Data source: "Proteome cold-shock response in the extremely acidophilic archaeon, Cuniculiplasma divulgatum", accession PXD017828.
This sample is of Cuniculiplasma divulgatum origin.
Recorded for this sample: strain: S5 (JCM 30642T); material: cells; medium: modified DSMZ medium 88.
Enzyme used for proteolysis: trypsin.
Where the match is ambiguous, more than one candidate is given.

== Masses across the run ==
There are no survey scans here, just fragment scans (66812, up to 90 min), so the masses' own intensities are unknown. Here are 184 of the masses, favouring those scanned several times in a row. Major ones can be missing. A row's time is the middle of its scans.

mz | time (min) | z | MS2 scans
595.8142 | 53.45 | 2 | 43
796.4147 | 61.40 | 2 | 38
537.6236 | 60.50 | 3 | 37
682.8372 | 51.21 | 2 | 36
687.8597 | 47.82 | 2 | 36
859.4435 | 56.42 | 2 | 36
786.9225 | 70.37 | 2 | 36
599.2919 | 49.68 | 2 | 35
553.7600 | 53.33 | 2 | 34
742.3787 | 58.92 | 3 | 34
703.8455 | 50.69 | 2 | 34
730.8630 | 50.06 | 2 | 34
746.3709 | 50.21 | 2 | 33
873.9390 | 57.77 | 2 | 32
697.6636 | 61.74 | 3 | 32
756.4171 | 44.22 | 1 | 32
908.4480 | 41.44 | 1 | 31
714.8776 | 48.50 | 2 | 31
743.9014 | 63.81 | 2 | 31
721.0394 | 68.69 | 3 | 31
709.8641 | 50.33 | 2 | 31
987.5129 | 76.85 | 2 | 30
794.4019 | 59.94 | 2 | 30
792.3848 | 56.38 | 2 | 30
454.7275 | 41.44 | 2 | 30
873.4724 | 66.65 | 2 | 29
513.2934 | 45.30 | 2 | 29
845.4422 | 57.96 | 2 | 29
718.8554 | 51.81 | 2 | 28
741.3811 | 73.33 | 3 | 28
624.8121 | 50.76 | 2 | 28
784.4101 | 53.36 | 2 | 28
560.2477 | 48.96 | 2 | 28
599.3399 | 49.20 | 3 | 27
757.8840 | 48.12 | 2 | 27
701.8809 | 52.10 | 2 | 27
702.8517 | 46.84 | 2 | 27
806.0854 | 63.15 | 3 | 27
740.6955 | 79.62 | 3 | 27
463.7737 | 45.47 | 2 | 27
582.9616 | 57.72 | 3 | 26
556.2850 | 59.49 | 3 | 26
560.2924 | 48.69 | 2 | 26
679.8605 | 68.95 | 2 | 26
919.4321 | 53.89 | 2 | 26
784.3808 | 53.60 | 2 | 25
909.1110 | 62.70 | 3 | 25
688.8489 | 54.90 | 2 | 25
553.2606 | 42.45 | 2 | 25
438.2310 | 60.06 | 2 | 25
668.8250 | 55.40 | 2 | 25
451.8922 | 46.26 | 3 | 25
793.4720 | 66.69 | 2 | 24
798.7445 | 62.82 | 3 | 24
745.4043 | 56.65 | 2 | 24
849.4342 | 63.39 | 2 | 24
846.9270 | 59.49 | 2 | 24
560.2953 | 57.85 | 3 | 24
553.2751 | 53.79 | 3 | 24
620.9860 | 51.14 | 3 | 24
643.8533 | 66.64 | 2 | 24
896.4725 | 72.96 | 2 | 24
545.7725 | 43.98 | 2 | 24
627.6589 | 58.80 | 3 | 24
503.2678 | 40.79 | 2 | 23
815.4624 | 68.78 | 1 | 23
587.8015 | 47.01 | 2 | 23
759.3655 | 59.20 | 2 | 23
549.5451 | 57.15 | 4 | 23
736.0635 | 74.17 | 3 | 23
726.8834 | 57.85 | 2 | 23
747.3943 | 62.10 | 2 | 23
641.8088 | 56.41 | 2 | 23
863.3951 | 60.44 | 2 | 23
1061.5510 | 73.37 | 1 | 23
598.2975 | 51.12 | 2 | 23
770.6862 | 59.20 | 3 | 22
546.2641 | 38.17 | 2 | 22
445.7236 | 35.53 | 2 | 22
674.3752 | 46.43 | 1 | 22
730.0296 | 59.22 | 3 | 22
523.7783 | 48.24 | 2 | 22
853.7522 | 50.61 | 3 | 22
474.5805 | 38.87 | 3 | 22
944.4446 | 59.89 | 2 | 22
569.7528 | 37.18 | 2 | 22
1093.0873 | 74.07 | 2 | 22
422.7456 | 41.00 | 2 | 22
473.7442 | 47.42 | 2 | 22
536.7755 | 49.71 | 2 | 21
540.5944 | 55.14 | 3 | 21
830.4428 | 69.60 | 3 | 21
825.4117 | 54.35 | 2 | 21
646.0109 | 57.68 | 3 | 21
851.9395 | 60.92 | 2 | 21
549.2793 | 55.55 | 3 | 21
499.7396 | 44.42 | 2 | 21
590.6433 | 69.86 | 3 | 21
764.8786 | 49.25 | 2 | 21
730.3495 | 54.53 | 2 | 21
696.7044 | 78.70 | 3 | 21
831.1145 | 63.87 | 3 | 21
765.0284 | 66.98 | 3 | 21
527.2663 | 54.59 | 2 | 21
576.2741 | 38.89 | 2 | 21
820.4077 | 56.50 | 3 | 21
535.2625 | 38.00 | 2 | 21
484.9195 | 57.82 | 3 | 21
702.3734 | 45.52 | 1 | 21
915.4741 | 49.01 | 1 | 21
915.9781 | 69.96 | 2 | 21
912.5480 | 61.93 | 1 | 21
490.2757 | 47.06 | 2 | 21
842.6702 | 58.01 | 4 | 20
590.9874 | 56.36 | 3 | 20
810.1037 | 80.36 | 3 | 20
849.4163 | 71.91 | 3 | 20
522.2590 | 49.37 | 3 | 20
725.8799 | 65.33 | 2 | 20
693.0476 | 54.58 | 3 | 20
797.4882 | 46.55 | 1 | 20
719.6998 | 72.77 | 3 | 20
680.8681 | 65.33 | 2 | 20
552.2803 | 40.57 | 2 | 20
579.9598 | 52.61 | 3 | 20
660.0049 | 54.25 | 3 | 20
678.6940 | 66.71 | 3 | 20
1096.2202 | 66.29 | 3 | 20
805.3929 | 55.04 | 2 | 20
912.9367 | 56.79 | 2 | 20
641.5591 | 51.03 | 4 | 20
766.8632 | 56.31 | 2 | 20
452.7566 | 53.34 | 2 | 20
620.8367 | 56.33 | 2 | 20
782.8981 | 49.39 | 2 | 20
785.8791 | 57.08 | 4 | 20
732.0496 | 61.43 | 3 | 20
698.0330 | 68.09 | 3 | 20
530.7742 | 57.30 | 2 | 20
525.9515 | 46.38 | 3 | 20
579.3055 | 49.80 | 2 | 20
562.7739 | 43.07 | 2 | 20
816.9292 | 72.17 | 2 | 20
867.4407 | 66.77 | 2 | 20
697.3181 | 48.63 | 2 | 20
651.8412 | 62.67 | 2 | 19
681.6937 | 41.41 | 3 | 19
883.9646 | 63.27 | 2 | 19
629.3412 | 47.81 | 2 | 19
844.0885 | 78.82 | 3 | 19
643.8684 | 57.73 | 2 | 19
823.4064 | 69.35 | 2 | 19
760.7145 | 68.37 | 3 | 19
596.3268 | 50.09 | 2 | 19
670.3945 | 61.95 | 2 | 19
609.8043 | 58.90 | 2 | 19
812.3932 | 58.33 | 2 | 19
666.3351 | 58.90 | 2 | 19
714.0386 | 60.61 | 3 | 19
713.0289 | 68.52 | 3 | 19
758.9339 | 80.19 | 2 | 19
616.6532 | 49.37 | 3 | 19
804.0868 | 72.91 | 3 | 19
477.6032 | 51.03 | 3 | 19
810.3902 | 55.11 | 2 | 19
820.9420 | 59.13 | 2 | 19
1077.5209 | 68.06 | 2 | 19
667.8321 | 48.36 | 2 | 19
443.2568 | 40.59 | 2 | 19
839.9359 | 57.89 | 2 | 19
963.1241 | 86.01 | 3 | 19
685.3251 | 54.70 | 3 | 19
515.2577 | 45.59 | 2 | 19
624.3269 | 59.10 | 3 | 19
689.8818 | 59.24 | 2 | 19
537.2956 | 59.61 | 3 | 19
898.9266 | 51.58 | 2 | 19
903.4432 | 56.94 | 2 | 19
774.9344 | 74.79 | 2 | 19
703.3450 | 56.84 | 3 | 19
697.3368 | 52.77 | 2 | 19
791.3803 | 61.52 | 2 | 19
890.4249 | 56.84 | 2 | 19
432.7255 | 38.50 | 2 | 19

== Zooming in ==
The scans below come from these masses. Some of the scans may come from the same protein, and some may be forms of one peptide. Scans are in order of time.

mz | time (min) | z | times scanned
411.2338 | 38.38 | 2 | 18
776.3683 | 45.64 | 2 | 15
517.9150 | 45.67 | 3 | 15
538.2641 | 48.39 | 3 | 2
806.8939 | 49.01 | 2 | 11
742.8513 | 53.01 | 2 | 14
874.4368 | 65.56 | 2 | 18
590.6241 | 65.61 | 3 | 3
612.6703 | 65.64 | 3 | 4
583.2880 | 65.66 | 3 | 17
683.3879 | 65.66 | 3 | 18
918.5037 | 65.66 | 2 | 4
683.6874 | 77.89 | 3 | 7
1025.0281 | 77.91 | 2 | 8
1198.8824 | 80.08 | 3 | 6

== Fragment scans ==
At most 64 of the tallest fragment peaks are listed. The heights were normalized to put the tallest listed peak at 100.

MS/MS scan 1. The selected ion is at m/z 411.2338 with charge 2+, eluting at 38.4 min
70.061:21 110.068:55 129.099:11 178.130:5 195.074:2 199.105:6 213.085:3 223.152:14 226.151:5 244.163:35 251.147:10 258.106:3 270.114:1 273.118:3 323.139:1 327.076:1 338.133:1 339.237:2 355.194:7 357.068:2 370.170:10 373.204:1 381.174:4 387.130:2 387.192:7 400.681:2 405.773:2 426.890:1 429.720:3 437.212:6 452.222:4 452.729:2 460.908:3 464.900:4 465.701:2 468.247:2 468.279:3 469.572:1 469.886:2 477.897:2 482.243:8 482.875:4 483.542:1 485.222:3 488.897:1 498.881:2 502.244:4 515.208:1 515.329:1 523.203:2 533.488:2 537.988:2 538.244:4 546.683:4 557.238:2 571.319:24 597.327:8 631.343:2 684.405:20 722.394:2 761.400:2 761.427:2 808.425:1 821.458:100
Best hit: HLALPDR (0.95)
Fragment matches: 223.15 (a2); 251.15 (b2); 273.12 (y2-NH3); 370.17 (y3-NH3); 387.19 (y3); 571.32 (y5); 684.41 (y6); 821.46 (prec)

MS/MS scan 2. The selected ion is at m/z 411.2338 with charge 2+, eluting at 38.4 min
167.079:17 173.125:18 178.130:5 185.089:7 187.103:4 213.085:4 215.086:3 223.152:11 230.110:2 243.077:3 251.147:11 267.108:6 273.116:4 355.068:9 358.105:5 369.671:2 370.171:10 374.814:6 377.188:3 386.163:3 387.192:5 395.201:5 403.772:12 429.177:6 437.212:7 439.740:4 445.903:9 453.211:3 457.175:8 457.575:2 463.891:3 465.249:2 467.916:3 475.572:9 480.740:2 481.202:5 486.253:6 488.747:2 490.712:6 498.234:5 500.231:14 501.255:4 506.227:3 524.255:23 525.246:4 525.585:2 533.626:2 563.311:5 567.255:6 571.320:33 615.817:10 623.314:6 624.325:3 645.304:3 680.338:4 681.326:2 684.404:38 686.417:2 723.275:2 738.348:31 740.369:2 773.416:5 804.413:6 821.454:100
The same precursor as scan 1 and at about the same time. Shared peaks include that scan's b2, y3, y5 and y6.
Best hit: HLALPDR (0.95)
Fragment matches: 223.15 (a2); 251.15 (b2); 273.12 (y2-NH3); 370.17 (y3-NH3); 387.19 (y3); 571.32 (y5); 684.40 (y6)

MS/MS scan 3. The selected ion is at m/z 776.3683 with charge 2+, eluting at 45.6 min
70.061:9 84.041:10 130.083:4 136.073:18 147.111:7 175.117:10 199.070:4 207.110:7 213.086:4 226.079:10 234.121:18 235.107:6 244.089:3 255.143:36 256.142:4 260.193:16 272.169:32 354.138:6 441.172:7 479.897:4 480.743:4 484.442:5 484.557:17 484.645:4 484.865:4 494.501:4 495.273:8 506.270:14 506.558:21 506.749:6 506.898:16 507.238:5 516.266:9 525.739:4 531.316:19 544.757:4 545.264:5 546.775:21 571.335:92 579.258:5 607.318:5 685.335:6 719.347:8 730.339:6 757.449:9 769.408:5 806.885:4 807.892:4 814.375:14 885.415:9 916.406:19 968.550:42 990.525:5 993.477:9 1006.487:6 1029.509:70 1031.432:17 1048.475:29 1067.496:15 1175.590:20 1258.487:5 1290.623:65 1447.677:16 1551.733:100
Best hit: NFDGESIREEDLK (0.98)
Fragment matches: 147.11 (y1); 234.12 (a2); 260.19 (y2); 495.27 (y8++); 719.35 (y12++); 1031.43 (b9-NH3); 1048.48 (b9); 1175.59 (y10); 1290.62 (y11); 1551.73 (prec)

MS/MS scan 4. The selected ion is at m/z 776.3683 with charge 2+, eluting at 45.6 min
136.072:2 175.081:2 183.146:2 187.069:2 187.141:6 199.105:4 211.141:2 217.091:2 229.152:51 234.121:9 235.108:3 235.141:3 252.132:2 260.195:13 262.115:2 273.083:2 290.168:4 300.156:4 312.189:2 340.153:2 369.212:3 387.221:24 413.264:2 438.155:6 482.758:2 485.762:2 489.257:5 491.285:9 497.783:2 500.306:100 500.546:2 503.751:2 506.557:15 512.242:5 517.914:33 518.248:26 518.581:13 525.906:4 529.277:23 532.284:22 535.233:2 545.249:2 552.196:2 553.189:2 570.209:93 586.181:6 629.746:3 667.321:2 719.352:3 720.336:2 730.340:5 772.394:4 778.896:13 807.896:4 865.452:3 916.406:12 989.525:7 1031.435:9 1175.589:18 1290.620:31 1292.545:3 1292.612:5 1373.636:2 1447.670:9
The same precursor as scan 3 and at about the same time. Shared peaks include that scan's y2, y10, y11 and y12++.
Best hit: NFDGESIREEDLK (0.90)
Fragment matches: 234.12 (a2); 260.20 (y2); 262.12 (b2); 719.35 (y12++); 772.39 (y6-NH3); 989.53 (y8); 1031.44 (b9-NH3); 1175.59 (y10); 1290.62 (y11); 1292.55 (b11)

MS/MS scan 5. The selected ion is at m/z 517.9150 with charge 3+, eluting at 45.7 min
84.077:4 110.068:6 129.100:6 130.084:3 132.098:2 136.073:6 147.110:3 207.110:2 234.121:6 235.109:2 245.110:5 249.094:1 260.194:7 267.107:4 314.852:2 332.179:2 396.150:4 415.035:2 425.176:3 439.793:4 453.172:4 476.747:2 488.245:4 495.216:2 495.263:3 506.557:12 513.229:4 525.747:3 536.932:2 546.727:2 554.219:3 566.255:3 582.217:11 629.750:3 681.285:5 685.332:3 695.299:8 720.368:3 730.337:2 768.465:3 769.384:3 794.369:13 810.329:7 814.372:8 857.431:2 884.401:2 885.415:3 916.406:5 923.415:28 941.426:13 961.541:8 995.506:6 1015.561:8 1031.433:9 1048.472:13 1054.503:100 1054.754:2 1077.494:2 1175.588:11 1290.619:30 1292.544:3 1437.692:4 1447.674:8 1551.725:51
Same neutral mass as scan 3, in a different charge state and at about the same time. The peaks in common include that scan's b9, y1, y2, y8++, y10 and y11.
Best hit: NFDGESIREEDLK (0.99)
Fragment matches: 130.08 (y1-NH3); 147.11 (y1); 234.12 (a2); 260.19 (y2); 495.26 (y8++); 1031.43 (b9-NH3); 1048.47 (b9); 1175.59 (y10); 1290.62 (y11); 1292.54 (b11); 1437.69 (y12); 1551.73 (prec)

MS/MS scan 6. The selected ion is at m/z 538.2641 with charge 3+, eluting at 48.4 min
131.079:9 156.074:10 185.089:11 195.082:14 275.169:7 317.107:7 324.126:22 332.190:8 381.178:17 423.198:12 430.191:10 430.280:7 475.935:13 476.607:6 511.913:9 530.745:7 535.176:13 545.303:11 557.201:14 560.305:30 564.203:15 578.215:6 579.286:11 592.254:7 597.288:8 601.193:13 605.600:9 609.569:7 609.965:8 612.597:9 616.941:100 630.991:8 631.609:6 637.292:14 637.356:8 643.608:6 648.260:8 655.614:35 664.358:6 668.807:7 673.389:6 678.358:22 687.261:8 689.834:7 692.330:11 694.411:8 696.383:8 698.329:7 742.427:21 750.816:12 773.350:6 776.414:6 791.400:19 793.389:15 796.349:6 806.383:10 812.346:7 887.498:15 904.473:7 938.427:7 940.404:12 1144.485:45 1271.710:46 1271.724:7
Best hit: KEEFYDQIEVANK (0.90)
Fragment matches: 185.09 (b3-H2O++); 332.19 (y3); 560.31 (y5); 673.39 (y6); 812.35 (b6); 940.40 (b7)

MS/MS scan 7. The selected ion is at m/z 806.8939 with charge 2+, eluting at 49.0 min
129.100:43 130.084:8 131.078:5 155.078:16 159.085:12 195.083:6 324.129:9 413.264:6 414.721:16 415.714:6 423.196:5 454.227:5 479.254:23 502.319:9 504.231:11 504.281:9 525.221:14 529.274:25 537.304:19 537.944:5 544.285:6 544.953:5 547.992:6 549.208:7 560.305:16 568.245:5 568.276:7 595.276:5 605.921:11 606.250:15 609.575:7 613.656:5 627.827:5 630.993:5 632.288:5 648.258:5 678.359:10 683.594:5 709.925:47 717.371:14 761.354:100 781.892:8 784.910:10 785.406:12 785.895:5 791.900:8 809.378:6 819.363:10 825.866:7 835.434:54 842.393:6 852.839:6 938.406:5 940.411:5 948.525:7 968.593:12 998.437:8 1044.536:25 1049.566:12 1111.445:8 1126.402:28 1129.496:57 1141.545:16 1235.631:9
Best hit: KEEFYDQIEVANK (0.60)
Fragment matches: 130.08 (y1-NH3); 560.31 (y5); 632.29 (b10-H2O++); 940.41 (b7)

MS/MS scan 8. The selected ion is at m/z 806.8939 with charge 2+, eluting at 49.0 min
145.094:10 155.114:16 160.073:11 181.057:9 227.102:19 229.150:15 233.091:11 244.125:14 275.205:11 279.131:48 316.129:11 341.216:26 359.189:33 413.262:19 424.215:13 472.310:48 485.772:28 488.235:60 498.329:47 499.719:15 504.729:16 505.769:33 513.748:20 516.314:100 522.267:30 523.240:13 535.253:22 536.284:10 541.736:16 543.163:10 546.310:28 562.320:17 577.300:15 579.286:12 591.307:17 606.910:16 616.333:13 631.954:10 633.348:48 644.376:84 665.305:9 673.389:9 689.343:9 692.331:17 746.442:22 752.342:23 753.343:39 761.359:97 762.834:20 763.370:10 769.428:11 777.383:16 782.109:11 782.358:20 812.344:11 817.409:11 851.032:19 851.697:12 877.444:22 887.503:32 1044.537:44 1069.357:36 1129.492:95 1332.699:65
Best hit: KEEFYDQIEVANK (0.60)
Fragment matches: 244.13 (y2-NH3); 359.19 (a3); 673.39 (y6); 812.34 (b6)

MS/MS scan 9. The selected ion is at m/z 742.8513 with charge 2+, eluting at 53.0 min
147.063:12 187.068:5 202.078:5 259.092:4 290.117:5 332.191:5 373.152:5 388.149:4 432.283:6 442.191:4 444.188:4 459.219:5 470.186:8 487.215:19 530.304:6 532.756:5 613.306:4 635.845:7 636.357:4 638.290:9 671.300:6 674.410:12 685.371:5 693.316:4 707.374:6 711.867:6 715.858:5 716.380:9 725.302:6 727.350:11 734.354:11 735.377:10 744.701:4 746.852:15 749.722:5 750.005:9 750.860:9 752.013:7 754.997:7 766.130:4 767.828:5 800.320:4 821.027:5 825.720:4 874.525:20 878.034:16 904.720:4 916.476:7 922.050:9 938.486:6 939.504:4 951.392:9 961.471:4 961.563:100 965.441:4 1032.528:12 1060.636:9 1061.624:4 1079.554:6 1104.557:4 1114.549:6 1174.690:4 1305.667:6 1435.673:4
Best hit: EEFYDQIEVANK (0.90)
Fragment matches: 259.09 (b2); 332.19 (y3); 388.15 (b3-H2O); 916.48 (y8); 1079.55 (y9)

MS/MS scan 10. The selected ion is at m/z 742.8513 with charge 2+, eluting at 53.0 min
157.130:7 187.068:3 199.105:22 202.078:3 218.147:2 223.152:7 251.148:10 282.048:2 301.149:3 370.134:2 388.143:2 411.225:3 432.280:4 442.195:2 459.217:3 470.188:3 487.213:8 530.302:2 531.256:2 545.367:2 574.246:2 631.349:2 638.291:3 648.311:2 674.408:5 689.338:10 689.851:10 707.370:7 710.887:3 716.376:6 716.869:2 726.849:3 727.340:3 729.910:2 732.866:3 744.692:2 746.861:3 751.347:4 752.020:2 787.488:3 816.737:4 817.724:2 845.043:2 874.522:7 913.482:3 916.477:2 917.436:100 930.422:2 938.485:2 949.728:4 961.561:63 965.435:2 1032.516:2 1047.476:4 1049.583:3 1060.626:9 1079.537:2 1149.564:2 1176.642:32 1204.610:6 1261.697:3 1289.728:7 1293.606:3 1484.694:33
Best hit: EEFYDQIEVANK (0.60)
Fragment matches: 388.14 (b3-H2O); 916.48 (y8); 1079.54 (y9); 1484.69 (prec)

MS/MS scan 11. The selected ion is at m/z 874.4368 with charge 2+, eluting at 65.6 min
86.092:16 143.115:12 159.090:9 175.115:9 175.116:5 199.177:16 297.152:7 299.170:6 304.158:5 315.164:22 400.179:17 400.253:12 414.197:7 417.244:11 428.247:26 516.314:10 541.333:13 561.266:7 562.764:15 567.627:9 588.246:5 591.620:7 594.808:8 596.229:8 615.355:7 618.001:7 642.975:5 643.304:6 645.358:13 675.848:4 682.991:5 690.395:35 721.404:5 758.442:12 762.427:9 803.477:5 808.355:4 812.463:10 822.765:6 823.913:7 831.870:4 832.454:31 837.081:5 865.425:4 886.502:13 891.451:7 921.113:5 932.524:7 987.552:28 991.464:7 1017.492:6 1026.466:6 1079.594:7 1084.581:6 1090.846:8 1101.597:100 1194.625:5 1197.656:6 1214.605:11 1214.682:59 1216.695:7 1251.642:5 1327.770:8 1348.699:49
Best hit: TPSNPGDFEIPFTVAR (0.99)
Fragment matches: 175.12 (y1); 400.18 (b4); 690.40 (y6); 803.48 (y7); 823.91 (y15++); 865.43 (prec-H2O++); 932.52 (y8); 1079.59 (y9); 1194.63 (y10); 1251.64 (y11); 1348.70 (y12)

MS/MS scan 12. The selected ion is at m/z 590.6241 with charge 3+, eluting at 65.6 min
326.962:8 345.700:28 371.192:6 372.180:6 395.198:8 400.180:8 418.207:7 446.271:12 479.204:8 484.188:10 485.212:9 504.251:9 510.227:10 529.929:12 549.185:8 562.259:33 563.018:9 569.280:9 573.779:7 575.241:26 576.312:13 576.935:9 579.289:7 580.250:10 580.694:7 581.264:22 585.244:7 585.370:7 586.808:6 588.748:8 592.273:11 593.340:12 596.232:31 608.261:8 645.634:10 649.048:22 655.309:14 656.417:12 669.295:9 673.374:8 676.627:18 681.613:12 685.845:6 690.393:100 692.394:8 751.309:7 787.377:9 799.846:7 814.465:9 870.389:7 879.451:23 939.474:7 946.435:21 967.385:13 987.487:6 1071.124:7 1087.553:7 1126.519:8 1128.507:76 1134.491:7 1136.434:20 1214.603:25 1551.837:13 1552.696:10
Best hit: TPSNPGDFEIPFTVAR plus a sodium ion in place of a proton (+21.982 Da), site not determined (0.40)
Fragment matches: 345.70 (y6++); 400.18 (b4); 446.27 (y4); 576.31 (y5-NH3); 593.34 (y5); 669.30 (b7); 673.37 (y6-NH3); 685.85 (y12++); 690.39 (y6); 967.39 (b9)

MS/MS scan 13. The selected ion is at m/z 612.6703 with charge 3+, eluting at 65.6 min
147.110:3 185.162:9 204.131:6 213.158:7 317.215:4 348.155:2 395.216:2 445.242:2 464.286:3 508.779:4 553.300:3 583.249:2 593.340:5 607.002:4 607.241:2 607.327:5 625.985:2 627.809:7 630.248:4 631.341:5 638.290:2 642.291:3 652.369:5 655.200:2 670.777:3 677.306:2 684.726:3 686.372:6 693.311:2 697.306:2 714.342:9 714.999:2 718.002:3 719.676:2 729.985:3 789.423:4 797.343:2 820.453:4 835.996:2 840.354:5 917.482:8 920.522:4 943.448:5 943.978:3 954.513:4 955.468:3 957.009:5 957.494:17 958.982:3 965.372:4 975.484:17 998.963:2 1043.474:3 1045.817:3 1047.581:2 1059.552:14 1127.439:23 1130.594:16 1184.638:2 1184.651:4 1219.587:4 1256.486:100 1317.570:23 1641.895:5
Best hit: PPSTGIVHQVNLEFLGK (0.99)
Fragment matches: 204.13 (y2); 317.22 (y3); 395.22 (b8++); 464.29 (y4); 508.78 (b10++); 553.30 (b6); 607.00 (prec-NH3+++); 652.37 (b7); 789.42 (b8); 820.45 (y7); 917.48 (b9); 1047.58 (y9); 1130.59 (b11); 1184.64 (y10); 1641.90 (y15)

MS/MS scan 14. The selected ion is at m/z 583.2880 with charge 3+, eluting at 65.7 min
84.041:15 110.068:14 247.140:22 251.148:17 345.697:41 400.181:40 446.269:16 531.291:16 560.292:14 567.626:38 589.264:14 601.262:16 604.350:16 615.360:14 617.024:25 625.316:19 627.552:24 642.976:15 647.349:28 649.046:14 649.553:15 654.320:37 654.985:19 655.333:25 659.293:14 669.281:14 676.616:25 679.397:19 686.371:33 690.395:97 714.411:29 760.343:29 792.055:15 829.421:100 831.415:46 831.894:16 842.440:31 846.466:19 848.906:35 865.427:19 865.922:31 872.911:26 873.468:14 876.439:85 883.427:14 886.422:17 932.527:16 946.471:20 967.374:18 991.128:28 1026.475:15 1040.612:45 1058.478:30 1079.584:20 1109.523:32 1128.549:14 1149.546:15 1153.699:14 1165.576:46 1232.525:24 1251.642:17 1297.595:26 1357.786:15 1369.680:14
Same neutral mass as scan 11, in a different charge state and at about the same time. Shared peaks include scan 11's b4, y6, y8, y9 and y11.
Best hit: TPSNPGDFEIPFTVAR (0.90)
Fragment matches: 345.70 (y6++); 400.18 (b4); 446.27 (y4); 531.29 (y9-H2O++); 669.28 (b7); 690.40 (y6); 932.53 (y8); 1058.48 (b10); 1079.58 (y9); 1251.64 (y11)

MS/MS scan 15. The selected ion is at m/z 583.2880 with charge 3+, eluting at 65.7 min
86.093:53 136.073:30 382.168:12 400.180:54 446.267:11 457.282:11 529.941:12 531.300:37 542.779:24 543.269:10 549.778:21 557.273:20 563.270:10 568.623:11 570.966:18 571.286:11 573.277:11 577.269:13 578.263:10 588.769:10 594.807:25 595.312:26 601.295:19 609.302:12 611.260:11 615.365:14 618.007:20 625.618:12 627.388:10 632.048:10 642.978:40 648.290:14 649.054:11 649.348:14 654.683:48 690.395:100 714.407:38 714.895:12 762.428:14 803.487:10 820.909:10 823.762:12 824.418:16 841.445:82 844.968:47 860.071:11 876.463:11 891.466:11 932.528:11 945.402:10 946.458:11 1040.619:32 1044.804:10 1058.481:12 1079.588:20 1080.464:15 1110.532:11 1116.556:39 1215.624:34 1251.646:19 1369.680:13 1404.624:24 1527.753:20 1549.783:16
The same precursor as scan 14 and at about the same time. Shared peaks include that scan's b4, b10, y4, y6, y8, y9 and y11.
Best hit: TPSNPGDFEIPFTVAR (0.90)
Fragment matches: 382.17 (b4-H2O); 400.18 (b4); 446.27 (y4); 531.30 (y9-H2O++); 690.40 (y6); 803.49 (y7); 932.53 (y8); 945.40 (b9); 1058.48 (b10); 1079.59 (y9); 1251.65 (y11); 1549.78 (y14)

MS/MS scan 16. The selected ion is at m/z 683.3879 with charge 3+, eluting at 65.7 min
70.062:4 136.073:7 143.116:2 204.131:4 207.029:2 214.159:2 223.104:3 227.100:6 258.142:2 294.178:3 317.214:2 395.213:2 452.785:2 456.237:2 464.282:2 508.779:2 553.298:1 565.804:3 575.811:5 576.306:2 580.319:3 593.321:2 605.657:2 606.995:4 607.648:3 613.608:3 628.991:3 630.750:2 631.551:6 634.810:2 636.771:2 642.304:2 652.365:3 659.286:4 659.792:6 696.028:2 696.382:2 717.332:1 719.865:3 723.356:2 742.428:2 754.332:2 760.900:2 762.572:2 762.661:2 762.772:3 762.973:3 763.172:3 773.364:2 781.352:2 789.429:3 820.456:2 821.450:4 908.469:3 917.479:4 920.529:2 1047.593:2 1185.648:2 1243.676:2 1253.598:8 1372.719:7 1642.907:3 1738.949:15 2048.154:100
Against scan 13, this peptide measures about 212.15 Da heavier. Shared peaks include scan 13's y2, y3, y4, y7 and y9.
Best hit: IVPPSTGIVHQVNLEFLGK (0.90)
Fragment matches: 204.13 (y2); 317.21 (y3); 464.28 (y4); 576.31 (y5-NH3); 580.32 (y16+++); 593.32 (y5); 652.37 (b7); 820.46 (y7); 821.45 (y15++); 1047.59 (y9); 1738.95 (y16); 2048.15 (prec)

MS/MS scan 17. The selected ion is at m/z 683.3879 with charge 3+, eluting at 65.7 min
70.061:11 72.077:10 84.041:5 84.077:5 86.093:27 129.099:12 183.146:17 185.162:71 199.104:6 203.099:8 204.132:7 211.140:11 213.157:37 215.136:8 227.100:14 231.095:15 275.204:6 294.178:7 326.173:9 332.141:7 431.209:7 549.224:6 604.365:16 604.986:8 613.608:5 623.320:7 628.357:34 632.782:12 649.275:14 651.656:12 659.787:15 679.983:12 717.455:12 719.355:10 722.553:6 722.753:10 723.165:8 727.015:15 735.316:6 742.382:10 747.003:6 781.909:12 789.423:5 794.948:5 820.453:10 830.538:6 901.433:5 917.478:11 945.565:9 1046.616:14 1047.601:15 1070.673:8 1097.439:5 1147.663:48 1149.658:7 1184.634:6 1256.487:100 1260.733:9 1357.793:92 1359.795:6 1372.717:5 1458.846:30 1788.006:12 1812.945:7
Same precursor as scan 16 and at about the same time. Recurring here: scan 16's y2, y7 and y9.
Best hit: IVPPSTGIVHQVNLEFLGK (0.90)
Fragment matches: 185.16 (a2); 204.13 (y2); 213.16 (b2); 820.45 (y7); 1047.60 (y9); 1184.63 (y10)

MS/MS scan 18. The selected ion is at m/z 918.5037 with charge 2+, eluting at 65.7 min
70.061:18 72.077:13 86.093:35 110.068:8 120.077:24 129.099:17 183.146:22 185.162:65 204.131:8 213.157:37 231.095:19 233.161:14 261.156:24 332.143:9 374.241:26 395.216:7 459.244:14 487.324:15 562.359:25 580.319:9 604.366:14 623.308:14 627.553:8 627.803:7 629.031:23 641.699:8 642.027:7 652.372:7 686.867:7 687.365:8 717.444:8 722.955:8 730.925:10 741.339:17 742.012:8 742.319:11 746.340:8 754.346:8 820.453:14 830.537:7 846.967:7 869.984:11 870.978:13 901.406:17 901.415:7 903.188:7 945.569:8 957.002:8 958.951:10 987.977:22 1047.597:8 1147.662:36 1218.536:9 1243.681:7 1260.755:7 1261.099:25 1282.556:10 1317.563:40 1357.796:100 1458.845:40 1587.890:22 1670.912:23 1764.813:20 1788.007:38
The same neutral mass as scan 13, at another charge and at about the same time. The peaks in common include that scan's b7, b8++, y2, y7 and y9.
Best hit: PPSTGIVHQVNLEFLGK (0.60)
Fragment matches: 204.13 (y2); 395.22 (b8++); 459.24 (b9++); 652.37 (b7); 686.87 (b13++); 687.37 (b13++ isotope); 820.45 (y7); 869.98 (y16++); 1047.60 (y9); 1243.68 (b12)

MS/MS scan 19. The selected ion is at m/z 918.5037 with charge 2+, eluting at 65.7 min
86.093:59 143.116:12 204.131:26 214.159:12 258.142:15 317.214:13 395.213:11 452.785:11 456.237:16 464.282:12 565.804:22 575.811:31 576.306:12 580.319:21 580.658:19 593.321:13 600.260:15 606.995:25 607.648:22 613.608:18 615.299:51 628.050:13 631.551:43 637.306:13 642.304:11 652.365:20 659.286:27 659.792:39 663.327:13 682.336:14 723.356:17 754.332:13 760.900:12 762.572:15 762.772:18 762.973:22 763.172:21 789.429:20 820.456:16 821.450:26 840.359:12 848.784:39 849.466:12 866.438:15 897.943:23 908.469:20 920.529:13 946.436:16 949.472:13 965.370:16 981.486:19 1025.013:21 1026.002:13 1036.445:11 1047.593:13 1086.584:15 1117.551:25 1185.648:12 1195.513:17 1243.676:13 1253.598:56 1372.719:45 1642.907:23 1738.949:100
The same neutral mass as scan 13, at another charge and at about the same time. Shared peaks include that scan's b7, b8, b8++, y2, y3, y4, y7 and y9.
Best hit: PPSTGIVHQVNLEFLGK (0.99)
Fragment matches: 204.13 (y2); 317.21 (y3); 395.21 (b8++); 464.28 (y4); 565.80 (b11++); 576.31 (y5-NH3); 593.32 (y5); 652.37 (b7); 789.43 (b8); 820.46 (y7); 821.45 (y15++); 1047.59 (y9); 1243.68 (b12); 1372.72 (b13); 1738.95 (y16)

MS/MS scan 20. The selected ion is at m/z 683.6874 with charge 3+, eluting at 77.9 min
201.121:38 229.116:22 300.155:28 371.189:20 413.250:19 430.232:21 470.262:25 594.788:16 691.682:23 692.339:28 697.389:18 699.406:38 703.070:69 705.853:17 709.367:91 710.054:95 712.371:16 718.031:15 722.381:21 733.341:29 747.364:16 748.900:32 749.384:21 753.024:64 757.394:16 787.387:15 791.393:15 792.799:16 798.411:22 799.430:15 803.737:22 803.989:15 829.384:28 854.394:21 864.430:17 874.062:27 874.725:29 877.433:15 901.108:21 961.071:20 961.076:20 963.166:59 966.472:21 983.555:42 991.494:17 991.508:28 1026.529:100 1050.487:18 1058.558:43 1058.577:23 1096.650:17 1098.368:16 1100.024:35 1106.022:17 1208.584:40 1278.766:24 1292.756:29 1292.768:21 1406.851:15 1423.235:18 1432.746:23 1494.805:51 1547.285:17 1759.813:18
Best hit: VLMQDFTGVPAVVDLASMR (0.60)
Fragment matches: 692.34 (y6); 791.39 (y7); 966.47 (y18-H2O++); 991.49 (b9); 1058.56 (y10)

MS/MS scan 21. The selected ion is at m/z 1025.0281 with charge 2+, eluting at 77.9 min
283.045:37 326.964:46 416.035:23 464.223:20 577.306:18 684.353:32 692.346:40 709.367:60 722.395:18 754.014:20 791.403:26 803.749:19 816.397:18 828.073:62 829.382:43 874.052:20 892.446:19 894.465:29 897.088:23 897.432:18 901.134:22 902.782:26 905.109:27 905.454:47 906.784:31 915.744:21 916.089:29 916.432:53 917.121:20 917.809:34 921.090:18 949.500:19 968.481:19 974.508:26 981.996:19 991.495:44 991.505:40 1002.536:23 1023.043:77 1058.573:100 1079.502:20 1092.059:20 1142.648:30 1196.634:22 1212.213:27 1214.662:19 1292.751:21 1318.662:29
Best hit: VLMQDFTGVPAVVDLASMR (0.90)
Fragment matches: 464.22 (y4); 577.31 (y5); 692.35 (y6); 791.40 (y7); 991.50 (b9); 1058.57 (y10); 1196.63 (y12-H2O); 1214.66 (y12)

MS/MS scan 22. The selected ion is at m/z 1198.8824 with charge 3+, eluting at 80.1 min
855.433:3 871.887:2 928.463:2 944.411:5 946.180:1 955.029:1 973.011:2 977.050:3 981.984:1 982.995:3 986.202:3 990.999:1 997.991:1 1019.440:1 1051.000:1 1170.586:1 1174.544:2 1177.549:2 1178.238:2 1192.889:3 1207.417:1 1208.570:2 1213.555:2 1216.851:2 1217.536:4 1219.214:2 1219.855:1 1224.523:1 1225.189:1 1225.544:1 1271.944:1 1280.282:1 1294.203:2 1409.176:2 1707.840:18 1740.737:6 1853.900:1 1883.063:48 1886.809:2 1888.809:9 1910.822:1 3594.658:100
Best hit: ATLSNMC(cam)PEYGATC(cam)ALFPVDDETISYLELTGR (0.60)
Fragment matches: 1177.55 (y21-NH3++); 1192.89 (prec-H2O+++); 1224.52 (b11); 1409.18 (y25++); 1707.84 (y15); 1740.74 (b16); 3594.66 (prec)

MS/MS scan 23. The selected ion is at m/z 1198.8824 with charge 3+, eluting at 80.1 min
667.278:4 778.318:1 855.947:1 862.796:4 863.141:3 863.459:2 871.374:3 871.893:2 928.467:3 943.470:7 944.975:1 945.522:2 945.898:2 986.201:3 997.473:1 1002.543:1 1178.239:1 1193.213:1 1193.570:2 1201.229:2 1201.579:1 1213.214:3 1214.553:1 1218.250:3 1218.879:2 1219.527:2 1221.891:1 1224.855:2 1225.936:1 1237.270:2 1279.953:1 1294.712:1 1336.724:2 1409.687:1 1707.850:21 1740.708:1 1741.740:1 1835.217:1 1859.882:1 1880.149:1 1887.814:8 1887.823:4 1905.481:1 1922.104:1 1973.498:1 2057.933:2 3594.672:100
Best hit: ATLSNMC(cam)PEYGATC(cam)ALFPVDDETISYLELTGR (0.60)
Fragment matches: 778.32 (b7); 1193.21 (prec-NH3+++); 1707.85 (y15); 1740.71 (b16); 1887.81 (b17)

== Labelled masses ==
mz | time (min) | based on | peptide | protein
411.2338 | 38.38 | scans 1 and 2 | HLALPDR | aconitate hydratase (A0A1R4A5B9)
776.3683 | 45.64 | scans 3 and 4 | NFDGESIREEDLK | aconitate hydratase (A0A1R4A5B9)
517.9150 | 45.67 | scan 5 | NFDGESIREEDLK | aconitate hydratase (A0A1R4A5B9)
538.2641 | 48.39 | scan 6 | KEEFYDQIEVANK | aconitate hydratase (A0A1R4A5B9)
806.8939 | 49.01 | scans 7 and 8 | KEEFYDQIEVANK (uncertain) | aconitate hydratase (A0A1R4A5B9), if the peptide is right
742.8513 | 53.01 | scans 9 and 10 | EEFYDQIEVANK | aconitate hydratase (A0A1R4A5B9)
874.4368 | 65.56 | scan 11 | TPSNPGDFEIPFTVAR | aconitate hydratase (A0A1R4A5B9)
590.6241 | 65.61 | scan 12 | TPSNPGDFEIPFTVAR, carrying a sodium ion in place of a proton (+21.982 Da) at an undetermined site (only a guess) | aconitate hydratase (A0A1R4A5B9), if the peptide is right
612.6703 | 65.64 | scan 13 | PPSTGIVHQVNLEFLGK | aconitate hydratase (A0A1R4A5B9)
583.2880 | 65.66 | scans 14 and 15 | TPSNPGDFEIPFTVAR | aconitate hydratase (A0A1R4A5B9)
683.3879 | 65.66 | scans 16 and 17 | IVPPSTGIVHQVNLEFLGK | aconitate hydratase (A0A1R4A5B9)
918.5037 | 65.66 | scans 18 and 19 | PPSTGIVHQVNLEFLGK | aconitate hydratase (A0A1R4A5B9)
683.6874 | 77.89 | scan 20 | VLMQDFTGVPAVVDLASMR (uncertain) | aconitate hydratase (A0A1R4A5B9), if the peptide is right
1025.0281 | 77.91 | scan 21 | VLMQDFTGVPAVVDLASMR | aconitate hydratase (A0A1R4A5B9)
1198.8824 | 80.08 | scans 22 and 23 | ATLSNMC(cam)PEYGATC(cam)ALFPVDDETISYLELTGR (uncertain) | aconitate hydratase (A0A1R4A5B9), if the peptide is right

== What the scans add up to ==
- Scans 1, 2, 3, 4, 5, 6, 9, 11, 13, 14, 15, 16, 17, 19 and 21: 8 peptides of aconitate hydratase (CPM_0277, A0A1R4A5B9). These scans cover residues 3-15, 49-61, 67-101, 169-187 and 291-297 of its 895 residues. Scans 7, 8, 10, 12, 18, 20, 22 and 23 may belong here too.